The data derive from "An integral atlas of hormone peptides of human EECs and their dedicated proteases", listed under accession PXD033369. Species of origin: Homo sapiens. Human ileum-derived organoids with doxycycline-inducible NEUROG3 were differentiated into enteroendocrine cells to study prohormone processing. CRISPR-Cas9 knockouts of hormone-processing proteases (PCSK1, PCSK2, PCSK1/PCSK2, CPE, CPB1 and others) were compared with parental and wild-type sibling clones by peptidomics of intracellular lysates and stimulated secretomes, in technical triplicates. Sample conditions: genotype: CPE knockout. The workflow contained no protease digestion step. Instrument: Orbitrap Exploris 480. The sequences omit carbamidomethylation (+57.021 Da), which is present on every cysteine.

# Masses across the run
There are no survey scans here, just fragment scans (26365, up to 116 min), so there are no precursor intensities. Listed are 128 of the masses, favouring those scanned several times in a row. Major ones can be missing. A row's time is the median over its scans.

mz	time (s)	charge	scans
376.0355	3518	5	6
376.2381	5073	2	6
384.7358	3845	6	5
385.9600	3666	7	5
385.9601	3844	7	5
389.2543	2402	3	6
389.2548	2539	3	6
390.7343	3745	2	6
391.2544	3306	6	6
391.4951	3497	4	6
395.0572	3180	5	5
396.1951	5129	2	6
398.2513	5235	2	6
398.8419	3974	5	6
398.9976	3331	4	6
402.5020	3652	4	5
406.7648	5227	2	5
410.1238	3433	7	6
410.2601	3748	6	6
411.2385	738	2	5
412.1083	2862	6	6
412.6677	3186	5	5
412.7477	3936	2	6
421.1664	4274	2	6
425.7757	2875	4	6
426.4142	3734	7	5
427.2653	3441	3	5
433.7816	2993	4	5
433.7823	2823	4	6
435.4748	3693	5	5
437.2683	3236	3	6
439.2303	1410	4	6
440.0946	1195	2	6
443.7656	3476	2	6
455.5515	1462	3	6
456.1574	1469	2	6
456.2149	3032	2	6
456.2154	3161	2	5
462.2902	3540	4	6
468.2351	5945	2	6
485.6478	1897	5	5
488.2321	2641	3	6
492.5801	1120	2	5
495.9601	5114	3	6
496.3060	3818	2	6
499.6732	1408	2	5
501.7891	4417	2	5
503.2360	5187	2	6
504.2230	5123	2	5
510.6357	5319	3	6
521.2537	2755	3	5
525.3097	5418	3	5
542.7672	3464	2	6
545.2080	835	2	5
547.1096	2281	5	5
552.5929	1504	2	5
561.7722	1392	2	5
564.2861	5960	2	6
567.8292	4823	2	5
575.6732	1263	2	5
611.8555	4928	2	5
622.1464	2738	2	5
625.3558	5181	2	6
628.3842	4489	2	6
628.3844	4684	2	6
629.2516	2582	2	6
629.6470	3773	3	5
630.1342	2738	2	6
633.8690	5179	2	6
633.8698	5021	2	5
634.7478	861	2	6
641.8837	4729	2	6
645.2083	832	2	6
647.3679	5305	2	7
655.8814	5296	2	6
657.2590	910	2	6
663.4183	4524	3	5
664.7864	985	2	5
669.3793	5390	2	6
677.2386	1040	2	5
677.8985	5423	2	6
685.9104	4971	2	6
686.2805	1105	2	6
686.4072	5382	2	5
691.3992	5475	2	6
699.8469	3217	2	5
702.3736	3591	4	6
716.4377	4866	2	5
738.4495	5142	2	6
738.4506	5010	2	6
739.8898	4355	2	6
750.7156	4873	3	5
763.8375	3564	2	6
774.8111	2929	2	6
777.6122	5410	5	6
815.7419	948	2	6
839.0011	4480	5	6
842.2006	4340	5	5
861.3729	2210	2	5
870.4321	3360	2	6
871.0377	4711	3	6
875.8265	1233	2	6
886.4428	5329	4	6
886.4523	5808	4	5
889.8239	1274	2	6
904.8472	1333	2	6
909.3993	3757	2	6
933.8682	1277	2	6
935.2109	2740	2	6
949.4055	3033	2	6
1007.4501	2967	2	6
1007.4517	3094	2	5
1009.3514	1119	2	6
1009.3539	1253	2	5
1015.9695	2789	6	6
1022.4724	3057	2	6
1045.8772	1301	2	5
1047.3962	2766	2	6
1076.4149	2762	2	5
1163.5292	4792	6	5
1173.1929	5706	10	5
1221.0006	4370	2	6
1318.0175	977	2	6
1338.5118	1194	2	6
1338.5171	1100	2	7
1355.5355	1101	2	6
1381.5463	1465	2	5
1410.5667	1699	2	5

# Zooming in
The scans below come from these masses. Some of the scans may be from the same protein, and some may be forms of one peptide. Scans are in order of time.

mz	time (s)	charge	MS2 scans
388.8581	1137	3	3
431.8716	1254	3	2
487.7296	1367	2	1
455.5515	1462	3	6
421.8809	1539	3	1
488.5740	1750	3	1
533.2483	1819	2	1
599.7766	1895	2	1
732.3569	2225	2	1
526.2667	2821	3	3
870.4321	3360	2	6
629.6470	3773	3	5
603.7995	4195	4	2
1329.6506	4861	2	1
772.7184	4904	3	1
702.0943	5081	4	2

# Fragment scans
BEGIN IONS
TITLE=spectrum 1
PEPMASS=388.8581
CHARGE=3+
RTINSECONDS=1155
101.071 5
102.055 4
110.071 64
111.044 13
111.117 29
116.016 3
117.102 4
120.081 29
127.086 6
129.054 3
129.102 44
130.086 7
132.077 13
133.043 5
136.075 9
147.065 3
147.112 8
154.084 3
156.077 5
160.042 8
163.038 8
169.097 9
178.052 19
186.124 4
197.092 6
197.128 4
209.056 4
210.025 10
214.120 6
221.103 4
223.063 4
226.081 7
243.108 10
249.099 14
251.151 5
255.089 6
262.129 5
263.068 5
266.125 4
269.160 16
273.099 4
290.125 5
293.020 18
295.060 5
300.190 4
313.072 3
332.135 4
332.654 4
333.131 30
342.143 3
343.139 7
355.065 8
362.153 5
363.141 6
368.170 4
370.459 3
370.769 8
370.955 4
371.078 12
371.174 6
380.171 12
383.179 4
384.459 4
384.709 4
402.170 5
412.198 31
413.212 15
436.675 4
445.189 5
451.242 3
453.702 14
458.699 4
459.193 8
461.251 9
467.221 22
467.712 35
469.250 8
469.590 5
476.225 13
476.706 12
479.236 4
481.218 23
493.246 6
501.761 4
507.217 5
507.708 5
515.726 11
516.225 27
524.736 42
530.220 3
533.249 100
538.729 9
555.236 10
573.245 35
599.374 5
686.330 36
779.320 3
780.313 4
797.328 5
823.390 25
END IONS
Fragment ions:
* 269.160 = y2 +HL
* 413.212 = y4 +GS
* 573.245 = y5 +C
* 686.330 = y6 +L
* 823.390 = y7 +H
* 412.198 = y7^2+
* 476.225 = y8^2+ +Q
* 533.249 = y9^2+ +N
* 214.120 = b2 +VN
* 479.236 = b4 +QH
* 251.151 = y2-H2O
* 555.236 = y5-H2O
* 467.221 = y8-H2O^2+
* 467.712 = y8-NH3^2+
* 524.736 = y9-NH3^2+
* 197.092 = b2-NH3
* 368.170 = b6-NH3^2+
* 186.124 = a2
* 451.242 = a4
* 383.179 = precursor-NH3^3+
* 243.108 = NQ internal
* 266.125 = QH internal
* 380.171 = NQH internal
* 101.071 = Imm-Q
* 110.071 = Imm-H
* 133.043 = Imm-C(cam)
What it could be: {"VNQHLCGSHL": "99%"}

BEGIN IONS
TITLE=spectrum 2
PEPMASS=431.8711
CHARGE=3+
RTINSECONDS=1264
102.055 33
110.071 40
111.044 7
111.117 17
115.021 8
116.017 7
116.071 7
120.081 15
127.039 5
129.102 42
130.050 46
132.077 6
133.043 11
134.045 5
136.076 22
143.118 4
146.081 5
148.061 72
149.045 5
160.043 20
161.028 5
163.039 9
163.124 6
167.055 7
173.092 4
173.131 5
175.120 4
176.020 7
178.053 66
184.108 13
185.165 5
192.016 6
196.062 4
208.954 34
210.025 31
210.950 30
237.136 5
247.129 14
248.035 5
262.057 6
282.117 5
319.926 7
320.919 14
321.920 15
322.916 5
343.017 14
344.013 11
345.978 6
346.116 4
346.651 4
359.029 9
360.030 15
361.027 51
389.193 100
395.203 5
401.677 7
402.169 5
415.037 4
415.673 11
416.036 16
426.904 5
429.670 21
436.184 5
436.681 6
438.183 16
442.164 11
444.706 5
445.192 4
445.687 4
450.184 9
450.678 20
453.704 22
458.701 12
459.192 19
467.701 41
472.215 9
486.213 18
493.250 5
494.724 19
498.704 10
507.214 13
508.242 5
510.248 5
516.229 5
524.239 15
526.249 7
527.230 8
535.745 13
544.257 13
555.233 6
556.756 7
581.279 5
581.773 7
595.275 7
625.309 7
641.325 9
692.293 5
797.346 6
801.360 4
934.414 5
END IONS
Fragment ions:
* 148.061 = y1 +E
* 247.129 = y2 +V
* 641.325 = y6
* 801.360 = y7 +C
* 526.249 = y9^2+ +HL
* 493.250 = b4
* 797.346 = b7 +CGS
* 467.701 = b8^2+ +H
* 524.239 = b9^2+ +L
* 130.050 = y1-H2O
* 581.279 = y10-H2O^2+
* 581.773 = y10-NH3^2+
* 692.293 = b6-H2O
* 346.651 = b6-H2O^2+
* 458.701 = b8-H2O^2+
* 459.192 = b8-NH3^2+
* 282.117 = GSH internal
* 395.203 = GSHL internal
* 102.055 = Imm-E
* 110.071 = Imm-H
* 133.043 = Imm-C(cam)
What it could be: {"NQHLCGSHLVE": "99%"}

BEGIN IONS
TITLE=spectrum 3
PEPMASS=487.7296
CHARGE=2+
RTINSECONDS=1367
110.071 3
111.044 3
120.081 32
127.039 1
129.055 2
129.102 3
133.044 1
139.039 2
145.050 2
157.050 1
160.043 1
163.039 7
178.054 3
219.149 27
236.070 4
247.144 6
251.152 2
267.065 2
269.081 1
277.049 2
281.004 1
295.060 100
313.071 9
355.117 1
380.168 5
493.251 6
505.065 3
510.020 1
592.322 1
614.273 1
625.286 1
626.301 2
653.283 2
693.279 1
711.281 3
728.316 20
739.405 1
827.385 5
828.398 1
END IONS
Fragment ions:
* 236.070 = y2 +CG
* 614.273 = y5 +QHL
* 728.316 = y6 +N
* 827.385 = y7 +V
* 247.144 = b2 +FV
* 626.301 = b5 +NQH
* 219.149 = a2
* 380.168 = NQH internal
* 493.251 = NQHL internal
* 110.071 = Imm-H
* 120.081 = Imm-F
* 133.044 = Imm-C(cam)
What it could be: {"FVNQHLCG": "99%"}

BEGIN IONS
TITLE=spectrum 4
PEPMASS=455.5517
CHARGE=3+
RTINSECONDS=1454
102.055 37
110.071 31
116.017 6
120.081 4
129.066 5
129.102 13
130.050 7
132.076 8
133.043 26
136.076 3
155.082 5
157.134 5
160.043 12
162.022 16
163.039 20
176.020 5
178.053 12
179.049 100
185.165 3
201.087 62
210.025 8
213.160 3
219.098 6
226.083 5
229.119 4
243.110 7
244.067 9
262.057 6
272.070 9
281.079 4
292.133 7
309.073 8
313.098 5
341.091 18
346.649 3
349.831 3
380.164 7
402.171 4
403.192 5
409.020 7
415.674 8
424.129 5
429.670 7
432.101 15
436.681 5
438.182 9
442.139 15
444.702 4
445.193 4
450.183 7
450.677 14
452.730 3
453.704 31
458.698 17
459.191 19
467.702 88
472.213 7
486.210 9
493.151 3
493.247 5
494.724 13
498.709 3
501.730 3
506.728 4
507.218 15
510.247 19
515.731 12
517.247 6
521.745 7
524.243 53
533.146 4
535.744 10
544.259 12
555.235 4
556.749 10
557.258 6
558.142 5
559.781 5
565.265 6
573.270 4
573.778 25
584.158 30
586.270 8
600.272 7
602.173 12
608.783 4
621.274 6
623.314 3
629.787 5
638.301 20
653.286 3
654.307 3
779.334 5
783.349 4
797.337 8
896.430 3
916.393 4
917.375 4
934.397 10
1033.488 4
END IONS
Relative to scan 2, the neutral mass is about 71.04 Da heavier. The peaks in common include that scan's b4, b7, b8^2+ and b9^2+. Moved by the same mass: scan 2's y1 to 219.098 (y2 here).
Fragment ions:
* 219.098 = y2 +EA
* 243.110 = b2 +NQ
* 380.164 = b3 +H
* 493.247 = b4 +L
* 653.286 = b5 +C
* 797.337 = b7 +GS
* 934.397 = b8 +H
* 467.702 = b8^2+
* 524.243 = b9^2+ +L
* 573.778 = b10^2+ +V
* 638.301 = b11^2+ +E
* 201.087 = y2-H2O
* 226.083 = b2-NH3
* 346.649 = b6-H2O^2+
* 779.334 = b7-H2O
* 916.393 = b8-H2O
* 917.375 = b8-NH3
* 458.698 = b8-H2O^2+
* 459.191 = b8-NH3^2+
* 515.731 = b9-NH3^2+
* 565.265 = b10-NH3^2+
* 629.787 = b11-NH3^2+
* 102.055 = Imm-E
* 110.071 = Imm-H
* 133.043 = Imm-C(cam)
What it could be: {"NQHLCGSHLVEA": "99%"}

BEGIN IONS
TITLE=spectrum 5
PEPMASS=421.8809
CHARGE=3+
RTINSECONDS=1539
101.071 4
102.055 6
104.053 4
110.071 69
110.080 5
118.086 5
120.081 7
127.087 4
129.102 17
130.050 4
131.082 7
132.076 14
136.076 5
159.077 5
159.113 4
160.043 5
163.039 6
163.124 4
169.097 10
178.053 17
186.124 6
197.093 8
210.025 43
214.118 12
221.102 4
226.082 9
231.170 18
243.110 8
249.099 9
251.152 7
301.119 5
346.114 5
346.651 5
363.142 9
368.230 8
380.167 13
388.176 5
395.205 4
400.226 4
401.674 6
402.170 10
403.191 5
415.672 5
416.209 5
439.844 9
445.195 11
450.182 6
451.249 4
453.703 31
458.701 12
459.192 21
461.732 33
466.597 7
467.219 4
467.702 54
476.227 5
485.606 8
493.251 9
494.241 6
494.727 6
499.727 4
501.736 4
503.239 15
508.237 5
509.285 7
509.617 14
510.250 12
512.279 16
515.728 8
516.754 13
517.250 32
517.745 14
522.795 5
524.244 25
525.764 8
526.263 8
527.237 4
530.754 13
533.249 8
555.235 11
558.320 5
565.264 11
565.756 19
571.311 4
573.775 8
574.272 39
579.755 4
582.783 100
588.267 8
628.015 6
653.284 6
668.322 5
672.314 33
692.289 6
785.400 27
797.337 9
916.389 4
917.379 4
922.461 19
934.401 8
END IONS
Relative to scan 1, the neutral mass is about 99.07 Da heavier. Shared peaks include scan 1's b2. Shifted by that mass: that scan's y2 to 368.230 (y3 here), y4 to 512.279 (y5 here), y5 to 672.314 (y6 here), y6 to 785.400 (y7 here), y7 to 922.461 (y8 here).
Fragment ions:
* 118.086 = y1 +V
* 231.170 = y2 +L
* 368.230 = y3 +H
* 512.279 = y5 +GS
* 672.314 = y6 +C
* 785.400 = y7 +L
* 922.461 = y8 +H
* 461.732 = y8^2+
* 525.764 = y9^2+ +Q
* 582.783 = y10^2+ +N
* 214.118 = b2 +VN
* 573.775 = b10^2+
* 516.754 = y9-H2O^2+
* 517.250 = y9-NH3^2+
* 574.272 = y10-NH3^2+
* 197.093 = b2-NH3
* 508.237 = b9-H2O^2+
* 565.264 = b10-NH3^2+
* 186.124 = a2
* 416.209 = precursor-NH3^3+
* 380.167 = NQH internal
* 395.205 = GSHL internal
* 493.251 = NQHL internal
* 101.071 = Imm-Q
* 110.071 = Imm-H
* 526.263 = y9^2+ M+1
What it could be: {"VNQHLCGSHLV": "99%"}

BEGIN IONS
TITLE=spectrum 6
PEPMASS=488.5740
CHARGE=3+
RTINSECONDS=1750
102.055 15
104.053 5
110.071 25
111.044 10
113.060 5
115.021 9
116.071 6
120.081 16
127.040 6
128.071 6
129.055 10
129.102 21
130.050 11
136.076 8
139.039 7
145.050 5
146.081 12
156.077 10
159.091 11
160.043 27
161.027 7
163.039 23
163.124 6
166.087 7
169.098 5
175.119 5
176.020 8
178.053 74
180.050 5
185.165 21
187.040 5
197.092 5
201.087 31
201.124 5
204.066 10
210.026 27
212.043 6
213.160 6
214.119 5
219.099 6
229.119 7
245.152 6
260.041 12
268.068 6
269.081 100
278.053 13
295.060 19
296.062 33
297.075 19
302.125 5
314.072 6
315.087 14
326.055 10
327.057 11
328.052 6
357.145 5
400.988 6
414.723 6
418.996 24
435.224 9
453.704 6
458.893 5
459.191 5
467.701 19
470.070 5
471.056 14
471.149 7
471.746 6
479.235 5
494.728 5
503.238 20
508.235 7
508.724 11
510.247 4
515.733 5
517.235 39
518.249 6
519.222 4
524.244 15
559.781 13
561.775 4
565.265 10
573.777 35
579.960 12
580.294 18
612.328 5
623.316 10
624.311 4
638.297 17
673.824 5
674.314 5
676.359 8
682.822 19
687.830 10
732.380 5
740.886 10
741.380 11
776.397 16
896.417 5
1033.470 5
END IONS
Compared with scan 4, the neutral mass is about 99.07 Da heavier. The peaks in common include scan 4's y2. Shifted by that mass, divided by the ion's charge: scan 4's b3 to 479.235 (b4 here), b7 to 896.417 (b8 here), b8 to 1033.470 (b9 here), b8^2+ to 517.235 (b9^2+ here), b9^2+ to 573.777 (b10^2+ here).
Fragment ions:
* 219.099 = y2 +EA
* 561.775 = y10^2+
* 682.822 = y12^2+ +NQ
* 214.119 = b2 +VN
* 479.235 = b4 +QH
* 896.417 = b8
* 1033.470 = b9 +H
* 517.235 = b9^2+
* 573.777 = b10^2+ +L
* 623.316 = b11^2+ +V
* 687.830 = b12^2+ +E
* 201.087 = y2-H2O
* 673.824 = y12-H2O^2+
* 674.314 = y12-NH3^2+
* 197.092 = b2-NH3
* 508.235 = b9-H2O^2+
* 508.724 = b9-NH3^2+
* 565.265 = b10-NH3^2+
* 102.055 = Imm-E
* 110.071 = Imm-H
What it could be: {"VNQHLCGSHLVEA": "99%"}

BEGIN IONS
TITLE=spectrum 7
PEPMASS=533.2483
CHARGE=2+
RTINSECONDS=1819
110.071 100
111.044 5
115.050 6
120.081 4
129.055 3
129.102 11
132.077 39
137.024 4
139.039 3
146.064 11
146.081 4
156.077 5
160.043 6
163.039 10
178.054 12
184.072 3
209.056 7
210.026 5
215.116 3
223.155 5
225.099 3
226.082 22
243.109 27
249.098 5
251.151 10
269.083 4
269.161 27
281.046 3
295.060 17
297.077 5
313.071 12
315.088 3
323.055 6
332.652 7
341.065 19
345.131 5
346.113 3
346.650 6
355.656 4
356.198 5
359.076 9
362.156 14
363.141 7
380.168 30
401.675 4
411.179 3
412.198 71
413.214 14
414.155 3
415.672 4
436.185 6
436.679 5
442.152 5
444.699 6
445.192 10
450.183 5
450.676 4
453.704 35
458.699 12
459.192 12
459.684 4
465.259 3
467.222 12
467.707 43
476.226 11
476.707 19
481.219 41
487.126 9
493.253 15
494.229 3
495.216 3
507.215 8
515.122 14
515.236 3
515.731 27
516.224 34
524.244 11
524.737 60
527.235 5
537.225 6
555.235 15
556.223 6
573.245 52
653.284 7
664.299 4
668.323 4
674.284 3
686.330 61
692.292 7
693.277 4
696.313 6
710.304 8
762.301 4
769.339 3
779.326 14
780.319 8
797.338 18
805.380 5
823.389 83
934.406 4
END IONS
Compared with scan 1, this peptide measures about 99.07 Da lighter. Shared peaks include that scan's y2, y4, y5, y6, y7, y7^2+ and y8^2+. Shifted by that mass: that scan's b4 to 380.168 (b3 here).
Fragment ions:
* 269.161 = y2 +HL
* 356.198 = y3 +S
* 413.214 = y4 +G
* 573.245 = y5 +C
* 686.330 = y6 +L
* 823.389 = y7 +H
* 412.198 = y7^2+
* 476.226 = y8^2+ +Q
* 243.109 = b2 +NQ
* 380.168 = b3 +H
* 493.253 = b4 +L
* 653.284 = b5 +C
* 710.304 = b6 +G
* 355.656 = b6^2+
* 797.338 = b7 +S
* 467.707 = b8^2+ +H
* 251.151 = y2-H2O
* 555.235 = y5-H2O
* 668.323 = y6-H2O
* 805.380 = y7-H2O
* 467.222 = y8-H2O^2+
* 225.099 = b2-H2O
* 226.082 = b2-NH3
* 362.156 = b3-H2O
* 363.141 = b3-NH3
* 692.292 = b6-H2O
* 693.277 = b6-NH3
* 346.650 = b6-H2O^2+
* 779.326 = b7-H2O
* 458.699 = b8-H2O^2+
* 459.192 = b8-NH3^2+
* 215.116 = a2
* 465.259 = a4
* 769.339 = a7
* 524.244 = precursor-H2O^2+
* 524.737 = precursor-NH3^2+
* 411.179 = HLC internal
* 442.152 = CGSH internal
* 110.071 = Imm-H
What it could be: {"NQHLCGSHL": "99%"}

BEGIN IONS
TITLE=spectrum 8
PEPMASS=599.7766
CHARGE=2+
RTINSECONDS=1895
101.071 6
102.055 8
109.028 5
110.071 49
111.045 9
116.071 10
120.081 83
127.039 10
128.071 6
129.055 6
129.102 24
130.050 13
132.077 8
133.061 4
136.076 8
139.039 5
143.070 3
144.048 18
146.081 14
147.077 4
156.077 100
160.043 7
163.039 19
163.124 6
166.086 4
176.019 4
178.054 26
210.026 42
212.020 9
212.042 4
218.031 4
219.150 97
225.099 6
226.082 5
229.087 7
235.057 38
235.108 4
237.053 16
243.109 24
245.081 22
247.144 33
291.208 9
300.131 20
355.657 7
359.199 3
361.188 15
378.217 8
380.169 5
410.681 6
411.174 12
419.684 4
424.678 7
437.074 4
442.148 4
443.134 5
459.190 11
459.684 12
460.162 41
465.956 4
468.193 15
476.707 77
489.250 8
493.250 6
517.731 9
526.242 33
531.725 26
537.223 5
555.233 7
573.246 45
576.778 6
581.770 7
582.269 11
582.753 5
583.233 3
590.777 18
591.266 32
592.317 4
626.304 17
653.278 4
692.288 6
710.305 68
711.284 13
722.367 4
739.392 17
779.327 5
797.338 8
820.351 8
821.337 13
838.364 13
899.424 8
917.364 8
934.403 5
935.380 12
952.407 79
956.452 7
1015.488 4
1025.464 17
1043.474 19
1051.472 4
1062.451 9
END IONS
Relative to scan 3, this peptide measures about 224.09 Da heavier. Shared peaks include that scan's b2 and b5. Shifted by that mass: scan 3's y2 to 460.162 (y4 here), y5 to 838.364 (y7 here), y6 to 952.407 (y8 here), y7 to 1051.472 (y9 here).
Fragment ions:
* 156.077 = y1 +H
* 243.109 = y2 +S
* 300.131 = y3 +G
* 460.162 = y4 +C
* 573.246 = y5 +L
* 710.305 = y6 +H
* 355.657 = y6^2+
* 838.364 = y7 +Q
* 419.684 = y7^2+
* 952.407 = y8 +N
* 476.707 = y8^2+
* 1051.472 = y9 +V
* 526.242 = y9^2+
* 247.144 = b2 +FV
* 361.188 = b3 +N
* 489.250 = b4 +Q
* 626.304 = b5 +H
* 739.392 = b6 +L
* 899.424 = b7 +C
* 1043.474 = b9 +GS
* 225.099 = y2-H2O
* 442.148 = y4-H2O
* 555.233 = y5-H2O
* 692.288 = y6-H2O
* 820.351 = y7-H2O
* 821.337 = y7-NH3
* 410.681 = y7-H2O^2+
* 411.174 = y7-NH3^2+
* 934.403 = y8-H2O
* 935.380 = y8-NH3
* 468.193 = y8-NH3^2+
* 517.731 = y9-NH3^2+
* 722.367 = b6-NH3
* 1025.464 = b9-H2O
* 219.150 = a2
* 591.266 = precursor-NH3^2+
* 380.169 = NQH internal
* 493.250 = NQHL internal
* 101.071 = Imm-Q
* 110.071 = Imm-H
* 120.081 = Imm-F
What it could be: {"FVNQHLCGSH": "99%"}

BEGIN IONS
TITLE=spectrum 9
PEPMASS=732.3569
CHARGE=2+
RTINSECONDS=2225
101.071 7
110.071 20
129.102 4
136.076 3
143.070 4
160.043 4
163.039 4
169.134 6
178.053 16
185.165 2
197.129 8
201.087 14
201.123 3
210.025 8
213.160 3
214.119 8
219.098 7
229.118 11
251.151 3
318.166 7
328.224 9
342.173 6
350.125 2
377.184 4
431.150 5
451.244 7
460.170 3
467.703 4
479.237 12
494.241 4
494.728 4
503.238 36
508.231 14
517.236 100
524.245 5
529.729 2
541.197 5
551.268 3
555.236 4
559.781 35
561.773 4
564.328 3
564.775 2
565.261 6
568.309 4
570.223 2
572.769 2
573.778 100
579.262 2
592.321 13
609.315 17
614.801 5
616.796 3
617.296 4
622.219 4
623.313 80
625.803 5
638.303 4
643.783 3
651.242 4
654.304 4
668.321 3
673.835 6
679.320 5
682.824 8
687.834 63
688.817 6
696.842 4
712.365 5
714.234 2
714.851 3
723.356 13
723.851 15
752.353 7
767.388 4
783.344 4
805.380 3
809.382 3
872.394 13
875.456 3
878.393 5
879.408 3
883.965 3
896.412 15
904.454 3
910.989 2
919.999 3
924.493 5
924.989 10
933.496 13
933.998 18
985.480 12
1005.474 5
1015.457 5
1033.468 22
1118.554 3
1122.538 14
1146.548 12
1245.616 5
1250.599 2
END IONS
The same neutral mass as scan 6, in a different charge state, but 8 min later. Shared peaks include that scan's b9, b9^2+, b10^2+, b11^2+, b12^2+, y2, y10^2+ and y12^2+.
Fragment ions:
* 219.098 = y2 +EA
* 318.166 = y3 +V
* 568.309 = y5 +HL
* 712.365 = y7 +GS
* 872.394 = y8 +C
* 985.480 = y9 +L
* 1122.538 = y10 +H
* 561.773 = y10^2+
* 1250.599 = y11 +Q
* 625.803 = y11^2+
* 682.824 = y12^2+ +N
* 214.119 = b2 +VN
* 479.237 = b4 +QH
* 592.321 = b5 +L
* 752.353 = b6 +C
* 896.412 = b8 +GS
* 1033.468 = b9 +H
* 517.236 = b9^2+
* 1146.548 = b10 +L
* 573.778 = b10^2+
* 1245.616 = b11 +V
* 623.313 = b11^2+
* 687.834 = b12^2+ +E
* 201.087 = y2-H2O
* 616.796 = y11-H2O^2+
* 878.393 = b8-H2O
* 1015.457 = b9-H2O
* 508.231 = b9-H2O^2+
* 564.775 = b10-H2O^2+
* 565.261 = b10-NH3^2+
* 614.801 = b11-NH3^2+
* 679.320 = b12-NH3^2+
* 451.244 = a4
* 564.328 = a5
* 1005.474 = a9
* 1118.554 = a10
* 723.356 = precursor-H2O^2+
* 723.851 = precursor-NH3^2+
* 185.165 = LV-CO internal
* 201.123 = VE-CO internal
* 213.160 = LV internal
* 229.118 = VE internal
* 251.151 = HL internal
* 101.071 = Imm-Q
* 110.071 = Imm-H
* 617.296 = y11-H2O^2+ M+1
What it could be: {"VNQHLCGSHLVEA": "99%"}

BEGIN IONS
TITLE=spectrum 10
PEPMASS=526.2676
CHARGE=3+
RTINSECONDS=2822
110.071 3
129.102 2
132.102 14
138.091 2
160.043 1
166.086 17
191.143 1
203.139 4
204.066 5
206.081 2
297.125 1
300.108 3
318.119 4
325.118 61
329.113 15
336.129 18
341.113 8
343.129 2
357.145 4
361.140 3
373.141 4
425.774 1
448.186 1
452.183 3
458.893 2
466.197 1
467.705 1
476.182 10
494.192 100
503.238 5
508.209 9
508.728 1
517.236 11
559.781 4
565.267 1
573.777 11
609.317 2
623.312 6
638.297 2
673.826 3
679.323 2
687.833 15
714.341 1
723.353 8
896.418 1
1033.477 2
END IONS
Relative to scan 6, the neutral mass is about 113.08 Da heavier. Recurring here: scan 6's b9^2+, b10^2+, b11^2+ and b12^2+.
Fragment ions:
* 132.102 = y1 +L
* 203.139 = y2 +A
* 517.236 = b9^2+
* 573.777 = b10^2+ +L
* 623.312 = b11^2+ +V
* 687.833 = b12^2+ +E
* 723.353 = b13^2+ +A
* 673.826 = y12-NH3^2+
* 508.728 = b9-NH3^2+
* 565.267 = b10-NH3^2+
* 679.323 = b12-NH3^2+
* 714.341 = b13-H2O^2+
* 110.071 = Imm-H
What it could be: {"VNQHLCGSHLVEAL": "90%"}

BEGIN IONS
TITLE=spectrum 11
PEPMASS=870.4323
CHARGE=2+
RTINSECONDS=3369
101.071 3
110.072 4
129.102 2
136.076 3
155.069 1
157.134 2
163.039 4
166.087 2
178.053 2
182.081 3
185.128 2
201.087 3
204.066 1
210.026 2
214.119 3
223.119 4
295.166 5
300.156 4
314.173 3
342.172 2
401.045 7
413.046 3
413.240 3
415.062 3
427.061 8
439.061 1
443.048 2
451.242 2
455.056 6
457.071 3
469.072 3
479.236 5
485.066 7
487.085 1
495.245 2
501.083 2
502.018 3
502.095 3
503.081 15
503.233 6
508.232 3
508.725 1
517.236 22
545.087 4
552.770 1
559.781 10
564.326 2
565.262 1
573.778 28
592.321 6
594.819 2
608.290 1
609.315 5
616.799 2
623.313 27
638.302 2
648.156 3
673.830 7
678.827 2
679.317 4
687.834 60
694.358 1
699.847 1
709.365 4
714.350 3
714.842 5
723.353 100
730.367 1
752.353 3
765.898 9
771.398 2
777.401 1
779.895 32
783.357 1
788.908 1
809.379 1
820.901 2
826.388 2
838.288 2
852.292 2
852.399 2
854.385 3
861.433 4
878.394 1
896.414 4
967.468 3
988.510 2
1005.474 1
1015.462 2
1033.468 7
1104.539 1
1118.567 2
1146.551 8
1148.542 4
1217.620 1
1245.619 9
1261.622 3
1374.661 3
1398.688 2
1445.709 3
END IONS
Relative to scan 10, the neutral mass is about 163.07 Da heavier. Recurring here: scan 10's b9^2+, b10^2+, b11^2+, b12^2+ and b13^2+. Shifted by that mass: scan 10's y1 to 295.166 (y2 here).
Fragment ions:
* 182.081 = y1 +Y
* 295.166 = y2 +L
* 495.245 = y4 +EA
* 988.510 = y9
* 1148.542 = y10 +C
* 1261.622 = y11 +L
* 1398.688 = y12 +H
* 699.847 = y12^2+
* 820.901 = y14^2+ +NQ
* 214.119 = b2 +VN
* 479.236 = b4 +QH
* 592.321 = b5 +L
* 752.353 = b6 +C
* 809.379 = b7 +G
* 896.414 = b8 +S
* 1033.468 = b9 +H
* 517.236 = b9^2+
* 1146.551 = b10 +L
* 573.778 = b10^2+
* 1245.619 = b11 +V
* 623.313 = b11^2+
* 1374.661 = b12 +E
* 687.834 = b12^2+
* 1445.709 = b13 +A
* 723.353 = b13^2+
* 779.895 = b14^2+ +L
* 878.394 = b8-H2O
* 1015.462 = b9-H2O
* 508.232 = b9-H2O^2+
* 508.725 = b9-NH3^2+
* 565.262 = b10-NH3^2+
* 678.827 = b12-H2O^2+
* 679.317 = b12-NH3^2+
* 714.350 = b13-H2O^2+
* 714.842 = b13-NH3^2+
* 451.242 = a4
* 564.326 = a5
* 1005.474 = a9
* 1217.620 = a11
* 861.433 = precursor-H2O^2+
* 157.134 = AL-CO internal
* 185.128 = AL internal
* 201.087 = EA internal
* 300.156 = VEA internal
* 314.173 = EAL internal
* 413.240 = LVEA internal
* 101.071 = Imm-Q
* 110.072 = Imm-H
* 136.076 = Imm-Y
What it could be: {"VNQHLCGSHLVEALY": "99%"}

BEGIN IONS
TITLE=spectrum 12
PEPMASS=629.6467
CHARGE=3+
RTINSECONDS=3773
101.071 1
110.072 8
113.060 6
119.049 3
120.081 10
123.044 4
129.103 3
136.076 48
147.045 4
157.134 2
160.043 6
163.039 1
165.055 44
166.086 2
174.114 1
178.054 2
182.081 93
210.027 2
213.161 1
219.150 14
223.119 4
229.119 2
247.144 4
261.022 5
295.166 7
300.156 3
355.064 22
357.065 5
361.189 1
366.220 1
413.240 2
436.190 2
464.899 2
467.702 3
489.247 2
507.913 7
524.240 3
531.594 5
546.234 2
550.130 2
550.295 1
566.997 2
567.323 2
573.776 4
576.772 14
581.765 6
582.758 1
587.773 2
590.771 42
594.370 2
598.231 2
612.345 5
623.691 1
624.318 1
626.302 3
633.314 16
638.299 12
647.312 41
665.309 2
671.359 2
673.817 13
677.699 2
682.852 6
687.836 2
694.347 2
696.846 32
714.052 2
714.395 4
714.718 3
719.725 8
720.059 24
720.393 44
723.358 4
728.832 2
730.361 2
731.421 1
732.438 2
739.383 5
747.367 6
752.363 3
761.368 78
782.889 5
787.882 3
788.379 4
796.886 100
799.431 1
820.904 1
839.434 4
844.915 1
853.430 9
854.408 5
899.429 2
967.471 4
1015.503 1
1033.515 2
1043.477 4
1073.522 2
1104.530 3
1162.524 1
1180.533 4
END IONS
Against scan 11, this peptide measures about 147.07 Da heavier. Recurring here: that scan's y1, y2 and y14^2+. Shifted by that mass: scan 11's b2 to 361.189 (b3 here), b4 to 626.302 (b5 here), b5 to 739.383 (b6 here), b6 to 899.429 (b7 here), b8 to 1043.477 (b9 here).
Fragment ions:
* 182.081 = y1 +Y
* 295.166 = y2 +L
* 820.904 = y14^2+
* 247.144 = b2 +FV
* 361.189 = b3 +N
* 489.247 = b4 +Q
* 626.302 = b5 +H
* 739.383 = b6 +L
* 899.429 = b7 +C
* 1043.477 = b9 +GS
* 1180.533 = b10 +H
* 590.771 = b10^2+
* 647.312 = b11^2+ +L
* 696.846 = b12^2+ +V
* 761.368 = b13^2+ +E
* 796.886 = b14^2+ +A
* 853.430 = b15^2+ +L
* 1162.524 = b10-H2O
* 581.765 = b10-H2O^2+
* 687.836 = b12-H2O^2+
* 752.363 = b13-H2O^2+
* 787.882 = b14-H2O^2+
* 788.379 = b14-NH3^2+
* 844.915 = b15-NH3^2+
* 219.150 = a2
* 213.161 = LV internal
* 229.119 = VE internal
* 300.156 = VEA internal
* 413.240 = LVEA internal
* 101.071 = Imm-Q
* 110.072 = Imm-H
* 120.081 = Imm-F
* 136.076 = Imm-Y
What it could be: {"FVNQHLCGSHLVEALY": "99%"}

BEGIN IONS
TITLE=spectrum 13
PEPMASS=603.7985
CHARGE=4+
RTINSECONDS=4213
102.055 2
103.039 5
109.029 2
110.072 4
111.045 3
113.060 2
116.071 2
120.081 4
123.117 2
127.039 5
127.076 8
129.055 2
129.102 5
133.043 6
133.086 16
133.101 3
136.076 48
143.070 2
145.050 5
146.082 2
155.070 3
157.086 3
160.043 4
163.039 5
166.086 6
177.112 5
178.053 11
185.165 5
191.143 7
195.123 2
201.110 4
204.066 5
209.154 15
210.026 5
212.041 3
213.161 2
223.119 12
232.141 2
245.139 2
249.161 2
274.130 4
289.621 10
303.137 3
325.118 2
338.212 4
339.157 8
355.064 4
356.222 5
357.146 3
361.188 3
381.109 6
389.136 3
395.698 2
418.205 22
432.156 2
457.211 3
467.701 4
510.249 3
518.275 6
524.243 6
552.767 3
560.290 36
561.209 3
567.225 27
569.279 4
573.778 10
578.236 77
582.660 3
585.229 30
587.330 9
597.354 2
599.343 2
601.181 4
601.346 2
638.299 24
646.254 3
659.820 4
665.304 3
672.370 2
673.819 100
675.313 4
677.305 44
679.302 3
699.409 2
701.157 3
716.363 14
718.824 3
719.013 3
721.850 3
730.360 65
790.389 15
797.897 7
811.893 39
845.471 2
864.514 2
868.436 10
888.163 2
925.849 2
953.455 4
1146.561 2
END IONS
Against scan 4, the neutral mass is about 1047.53 Da heavier. The peaks in common include that scan's b8^2+, b9^2+, b10^2+ and b11^2+.
Fragment ions:
* 232.141 = y2 +RG
* 361.188 = y3 +E
* 418.205 = y4 +G
* 578.236 = y5 +C
* 289.621 = y5^2+
* 677.305 = y6 +V
* 339.157 = y6^2+
* 790.389 = y7 +L
* 395.698 = y7^2+
* 953.455 = y8 +Y
* 467.701 = b8^2+
* 524.243 = b9^2+ +L
* 573.778 = b10^2+ +V
* 638.299 = b11^2+ +E
* 673.819 = b12^2+ +A
* 730.360 = b13^2+ +L
* 811.893 = b14^2+ +Y
* 868.436 = b15^2+ +L
* 561.209 = y5-NH3
* 560.290 = y10-H2O^2+
* 665.304 = b12-NH3^2+
* 721.850 = b13-NH3^2+
* 185.165 = LV-CO internal
* 213.161 = LV internal
* 102.055 = Imm-E
* 110.072 = Imm-H
* 133.043 = Imm-C(cam)
* 136.076 = Imm-Y
What it could be: {"NQHLCGSHLVEALYLVCGERG": "99%"}

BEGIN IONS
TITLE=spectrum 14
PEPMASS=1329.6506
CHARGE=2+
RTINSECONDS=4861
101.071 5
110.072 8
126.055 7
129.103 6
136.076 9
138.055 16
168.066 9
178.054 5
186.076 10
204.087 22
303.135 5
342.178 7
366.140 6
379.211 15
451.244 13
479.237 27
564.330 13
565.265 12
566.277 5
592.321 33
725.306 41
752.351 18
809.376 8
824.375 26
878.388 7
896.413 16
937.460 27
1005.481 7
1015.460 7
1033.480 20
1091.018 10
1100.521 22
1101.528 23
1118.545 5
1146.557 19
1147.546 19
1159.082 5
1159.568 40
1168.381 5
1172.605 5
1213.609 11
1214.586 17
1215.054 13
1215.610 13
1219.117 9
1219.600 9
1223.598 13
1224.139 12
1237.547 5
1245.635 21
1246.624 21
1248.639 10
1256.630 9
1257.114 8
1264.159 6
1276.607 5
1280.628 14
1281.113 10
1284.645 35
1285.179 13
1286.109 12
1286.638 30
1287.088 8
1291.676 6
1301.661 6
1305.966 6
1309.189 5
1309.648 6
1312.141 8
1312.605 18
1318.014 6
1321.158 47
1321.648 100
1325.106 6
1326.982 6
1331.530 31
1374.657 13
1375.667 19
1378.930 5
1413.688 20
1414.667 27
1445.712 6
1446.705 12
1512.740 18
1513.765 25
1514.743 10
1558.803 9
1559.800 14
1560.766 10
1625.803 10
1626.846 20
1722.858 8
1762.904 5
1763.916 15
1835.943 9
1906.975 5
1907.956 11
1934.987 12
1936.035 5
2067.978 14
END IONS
Against scan 11, this peptide measures about 918.44 Da heavier. The peaks in common include scan 11's b6, b7, b8, b9, b10, b11, b12 and b13. Shifted by that mass, divided by the ion's charge: scan 11's y1 to 1100.521 (y9 here), y2 to 1213.609 (y10 here), y4 to 1413.688 (y12 here), y9 to 1906.975 (y17 here), y12^2+ to 1159.082 (y20^2+ here).
Fragment ions:
* 379.211 = y3 +RGF
* 565.265 = y5 +GE
* 725.306 = y6 +C
* 824.375 = y7 +V
* 937.460 = y8 +L
* 1100.521 = y9 +Y
* 1213.609 = y10 +L
* 1284.645 = y11 +A
* 1413.688 = y12 +E
* 1512.740 = y13 +V
* 1762.904 = y15 +HL
* 1906.975 = y17 +GS
* 1159.082 = y20^2+ +HLC
* 342.178 = b3 +VNQ
* 479.237 = b4 +H
* 592.321 = b5 +L
* 752.351 = b6 +C
* 809.376 = b7 +G
* 896.413 = b8 +S
* 1033.480 = b9 +H
* 1146.557 = b10 +L
* 1245.635 = b11 +V
* 1374.657 = b12 +E
* 1445.712 = b13 +A
* 1558.803 = b14 +L
* 1214.586 = y21-NH3^2+
* 878.388 = b8-H2O
* 1015.460 = b9-H2O
* 451.244 = a4
* 564.330 = a5
* 1321.158 = precursor-NH3^2+
* 101.071 = Imm-Q
* 110.072 = Imm-H
* 136.076 = Imm-Y
* 1101.528 = y9 M+1
* 1321.648 = precursor-NH3^2+ M+1
* 1375.667 = b12 M+1
* 1559.800 = b14 M+1
What it could be: {"VNQHLCGSHLVEALYLVCGERGF": "99%"}

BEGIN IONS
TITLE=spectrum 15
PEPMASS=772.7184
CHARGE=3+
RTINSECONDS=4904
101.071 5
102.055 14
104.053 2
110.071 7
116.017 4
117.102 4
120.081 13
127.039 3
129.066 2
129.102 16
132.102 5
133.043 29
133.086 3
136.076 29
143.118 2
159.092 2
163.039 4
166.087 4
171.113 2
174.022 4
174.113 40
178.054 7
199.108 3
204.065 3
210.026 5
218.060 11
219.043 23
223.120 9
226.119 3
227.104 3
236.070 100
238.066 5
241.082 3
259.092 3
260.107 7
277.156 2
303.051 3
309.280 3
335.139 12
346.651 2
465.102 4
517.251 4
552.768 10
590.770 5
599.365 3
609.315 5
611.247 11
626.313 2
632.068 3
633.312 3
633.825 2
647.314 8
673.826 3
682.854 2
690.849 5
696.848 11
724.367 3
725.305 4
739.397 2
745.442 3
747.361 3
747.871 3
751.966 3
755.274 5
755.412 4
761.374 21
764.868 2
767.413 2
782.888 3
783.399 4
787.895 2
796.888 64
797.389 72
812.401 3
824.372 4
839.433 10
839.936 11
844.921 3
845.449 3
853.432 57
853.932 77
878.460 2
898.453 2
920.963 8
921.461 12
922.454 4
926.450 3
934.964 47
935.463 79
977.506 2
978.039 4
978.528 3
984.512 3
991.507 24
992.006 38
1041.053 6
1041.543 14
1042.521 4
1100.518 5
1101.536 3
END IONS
Compared with scan 12, this peptide measures about 429.22 Da heavier. The peaks in common include scan 12's b5, b6, b10^2+, b11^2+, b12^2+, b13^2+, b14^2+ and b15^2+. Shifted by that mass: that scan's y2 to 724.367 (y6 here).
Fragment ions:
* 236.070 = y2 +CG
* 335.139 = y3 +V
* 724.367 = y6 +LYL
* 626.313 = b5
* 739.397 = b6 +L
* 590.770 = b10^2+
* 647.314 = b11^2+ +L
* 696.848 = b12^2+ +V
* 761.374 = b13^2+ +E
* 796.888 = b14^2+ +A
* 853.432 = b15^2+ +L
* 934.964 = b16^2+ +Y
* 991.507 = b17^2+ +L
* 1041.053 = b18^2+ +V
* 218.060 = y2-H2O
* 787.895 = b14-H2O^2+
* 844.921 = b15-NH3^2+
* 926.450 = b16-NH3^2+
* 101.071 = Imm-Q
* 102.055 = Imm-E
* 110.071 = Imm-H
* 120.081 = Imm-F
* 133.043 = Imm-C(cam)
* 136.076 = Imm-Y
* 797.389 = b14^2+ M+1
* 853.932 = b15^2+ M+1
* 935.463 = b16^2+ M+1
* 992.006 = b17^2+ M+1
What it could be: {"FVNQHLCGSHLVEALYLVCG": "99%"}

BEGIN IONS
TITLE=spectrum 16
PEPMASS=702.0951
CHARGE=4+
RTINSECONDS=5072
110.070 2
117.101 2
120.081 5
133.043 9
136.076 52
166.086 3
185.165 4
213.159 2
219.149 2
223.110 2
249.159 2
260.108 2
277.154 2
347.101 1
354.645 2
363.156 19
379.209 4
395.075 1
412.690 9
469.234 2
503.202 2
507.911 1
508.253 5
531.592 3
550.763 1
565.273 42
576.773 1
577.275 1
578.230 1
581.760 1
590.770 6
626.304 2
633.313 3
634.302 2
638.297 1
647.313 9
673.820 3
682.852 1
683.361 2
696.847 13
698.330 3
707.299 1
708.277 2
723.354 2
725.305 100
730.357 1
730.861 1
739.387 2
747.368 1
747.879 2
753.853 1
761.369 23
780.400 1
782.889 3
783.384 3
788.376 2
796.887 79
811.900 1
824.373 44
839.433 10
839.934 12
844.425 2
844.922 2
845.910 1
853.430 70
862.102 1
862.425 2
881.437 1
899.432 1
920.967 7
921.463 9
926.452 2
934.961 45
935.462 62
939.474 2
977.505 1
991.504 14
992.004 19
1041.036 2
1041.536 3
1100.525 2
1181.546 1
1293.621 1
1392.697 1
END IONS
Against scan 14, this peptide measures about 147.06 Da heavier. The peaks in common include that scan's y3, y5, y6, y7 and y9. Moved by the same mass: scan 14's b4 to 626.304 (b5 here), b5 to 739.387 (b6 here), b10 to 1293.621 (b11 here), b11 to 1392.697 (b12 here).
Fragment ions:
* 166.086 = y1 +F
* 223.110 = y2 +G
* 379.209 = y3 +R
* 508.253 = y4 +E
* 565.273 = y5 +G
* 725.305 = y6 +C
* 363.156 = y6^2+
* 824.373 = y7 +V
* 412.690 = y7^2+
* 469.234 = y8^2+ +L
* 1100.525 = y9 +Y
* 550.763 = y9^2+
* 626.304 = b5
* 739.387 = b6 +L
* 590.770 = b10^2+
* 1293.621 = b11 +L
* 647.313 = b11^2+
* 1392.697 = b12 +V
* 696.847 = b12^2+
* 761.369 = b13^2+ +E
* 507.911 = b13^3+
* 796.887 = b14^2+ +A
* 531.592 = b14^3+
* 853.430 = b15^2+ +L
* 934.961 = b16^2+ +Y
* 991.504 = b17^2+ +L
* 1041.036 = b18^2+ +V
* 707.299 = y6-H2O
* 708.277 = y6-NH3
* 354.645 = y6-NH3^2+
* 747.879 = y13-H2O^2+
* 581.760 = b10-H2O^2+
* 788.376 = b14-NH3^2+
* 844.425 = b15-H2O^2+
* 844.922 = b15-NH3^2+
* 926.452 = b16-NH3^2+
* 219.149 = a2
* 185.165 = LV-CO internal
* 213.159 = LV internal
* 249.159 = LY-CO internal
* 260.108 = VC internal
* 277.154 = LY internal
* 347.101 = CGE internal
* 503.202 = CGER internal
* 110.070 = Imm-H
* 120.081 = Imm-F
* 133.043 = Imm-C(cam)
* 136.076 = Imm-Y
* 935.462 = b16^2+ M+1
* 992.004 = b17^2+ M+1
* 1041.536 = b18^2+ M+1
What it could be: {"FVNQHLCGSHLVEALYLVCGERGF": "99%"}

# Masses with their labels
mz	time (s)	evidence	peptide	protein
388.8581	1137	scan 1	VNQHLCGSHL	INS (or a close relative)
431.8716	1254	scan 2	NQHLCGSHLVE	INS (or a close relative)
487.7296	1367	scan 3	FVNQHLCG	INS (or a close relative)
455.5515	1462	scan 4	NQHLCGSHLVEA	INS (or a close relative)
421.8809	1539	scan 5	VNQHLCGSHLV	INS (or a close relative)
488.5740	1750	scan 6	VNQHLCGSHLVEA	INS (or a close relative)
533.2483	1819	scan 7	NQHLCGSHL	INS (or a close relative)
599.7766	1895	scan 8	FVNQHLCGSH	INS (or a close relative)
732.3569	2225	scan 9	VNQHLCGSHLVEA	INS (or a close relative)
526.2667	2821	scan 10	VNQHLCGSHLVEAL	INS (or a close relative)
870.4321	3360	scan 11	VNQHLCGSHLVEALY	INS (or a close relative)
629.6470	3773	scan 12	FVNQHLCGSHLVEALY	INS (or a close relative)
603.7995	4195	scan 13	NQHLCGSHLVEALYLVCGERG	INS (or a close relative)
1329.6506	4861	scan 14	VNQHLCGSHLVEALYLVCGERGF	INS (or a close relative)
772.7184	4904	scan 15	FVNQHLCGSHLVEALYLVCG	INS (or a close relative)
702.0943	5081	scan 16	FVNQHLCGSHLVEALYLVCGERGF	INS (or a close relative)

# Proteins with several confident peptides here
- Scans 1, 2, 3, 4, 5, 6, 7, 8, 9, 10, 11, 12, 13, 14, 15 and 16: 15 peptides of Insulin (INS, P01308). These scans cover residues 25-48 of its 110 residues. Each could also come from a close relative.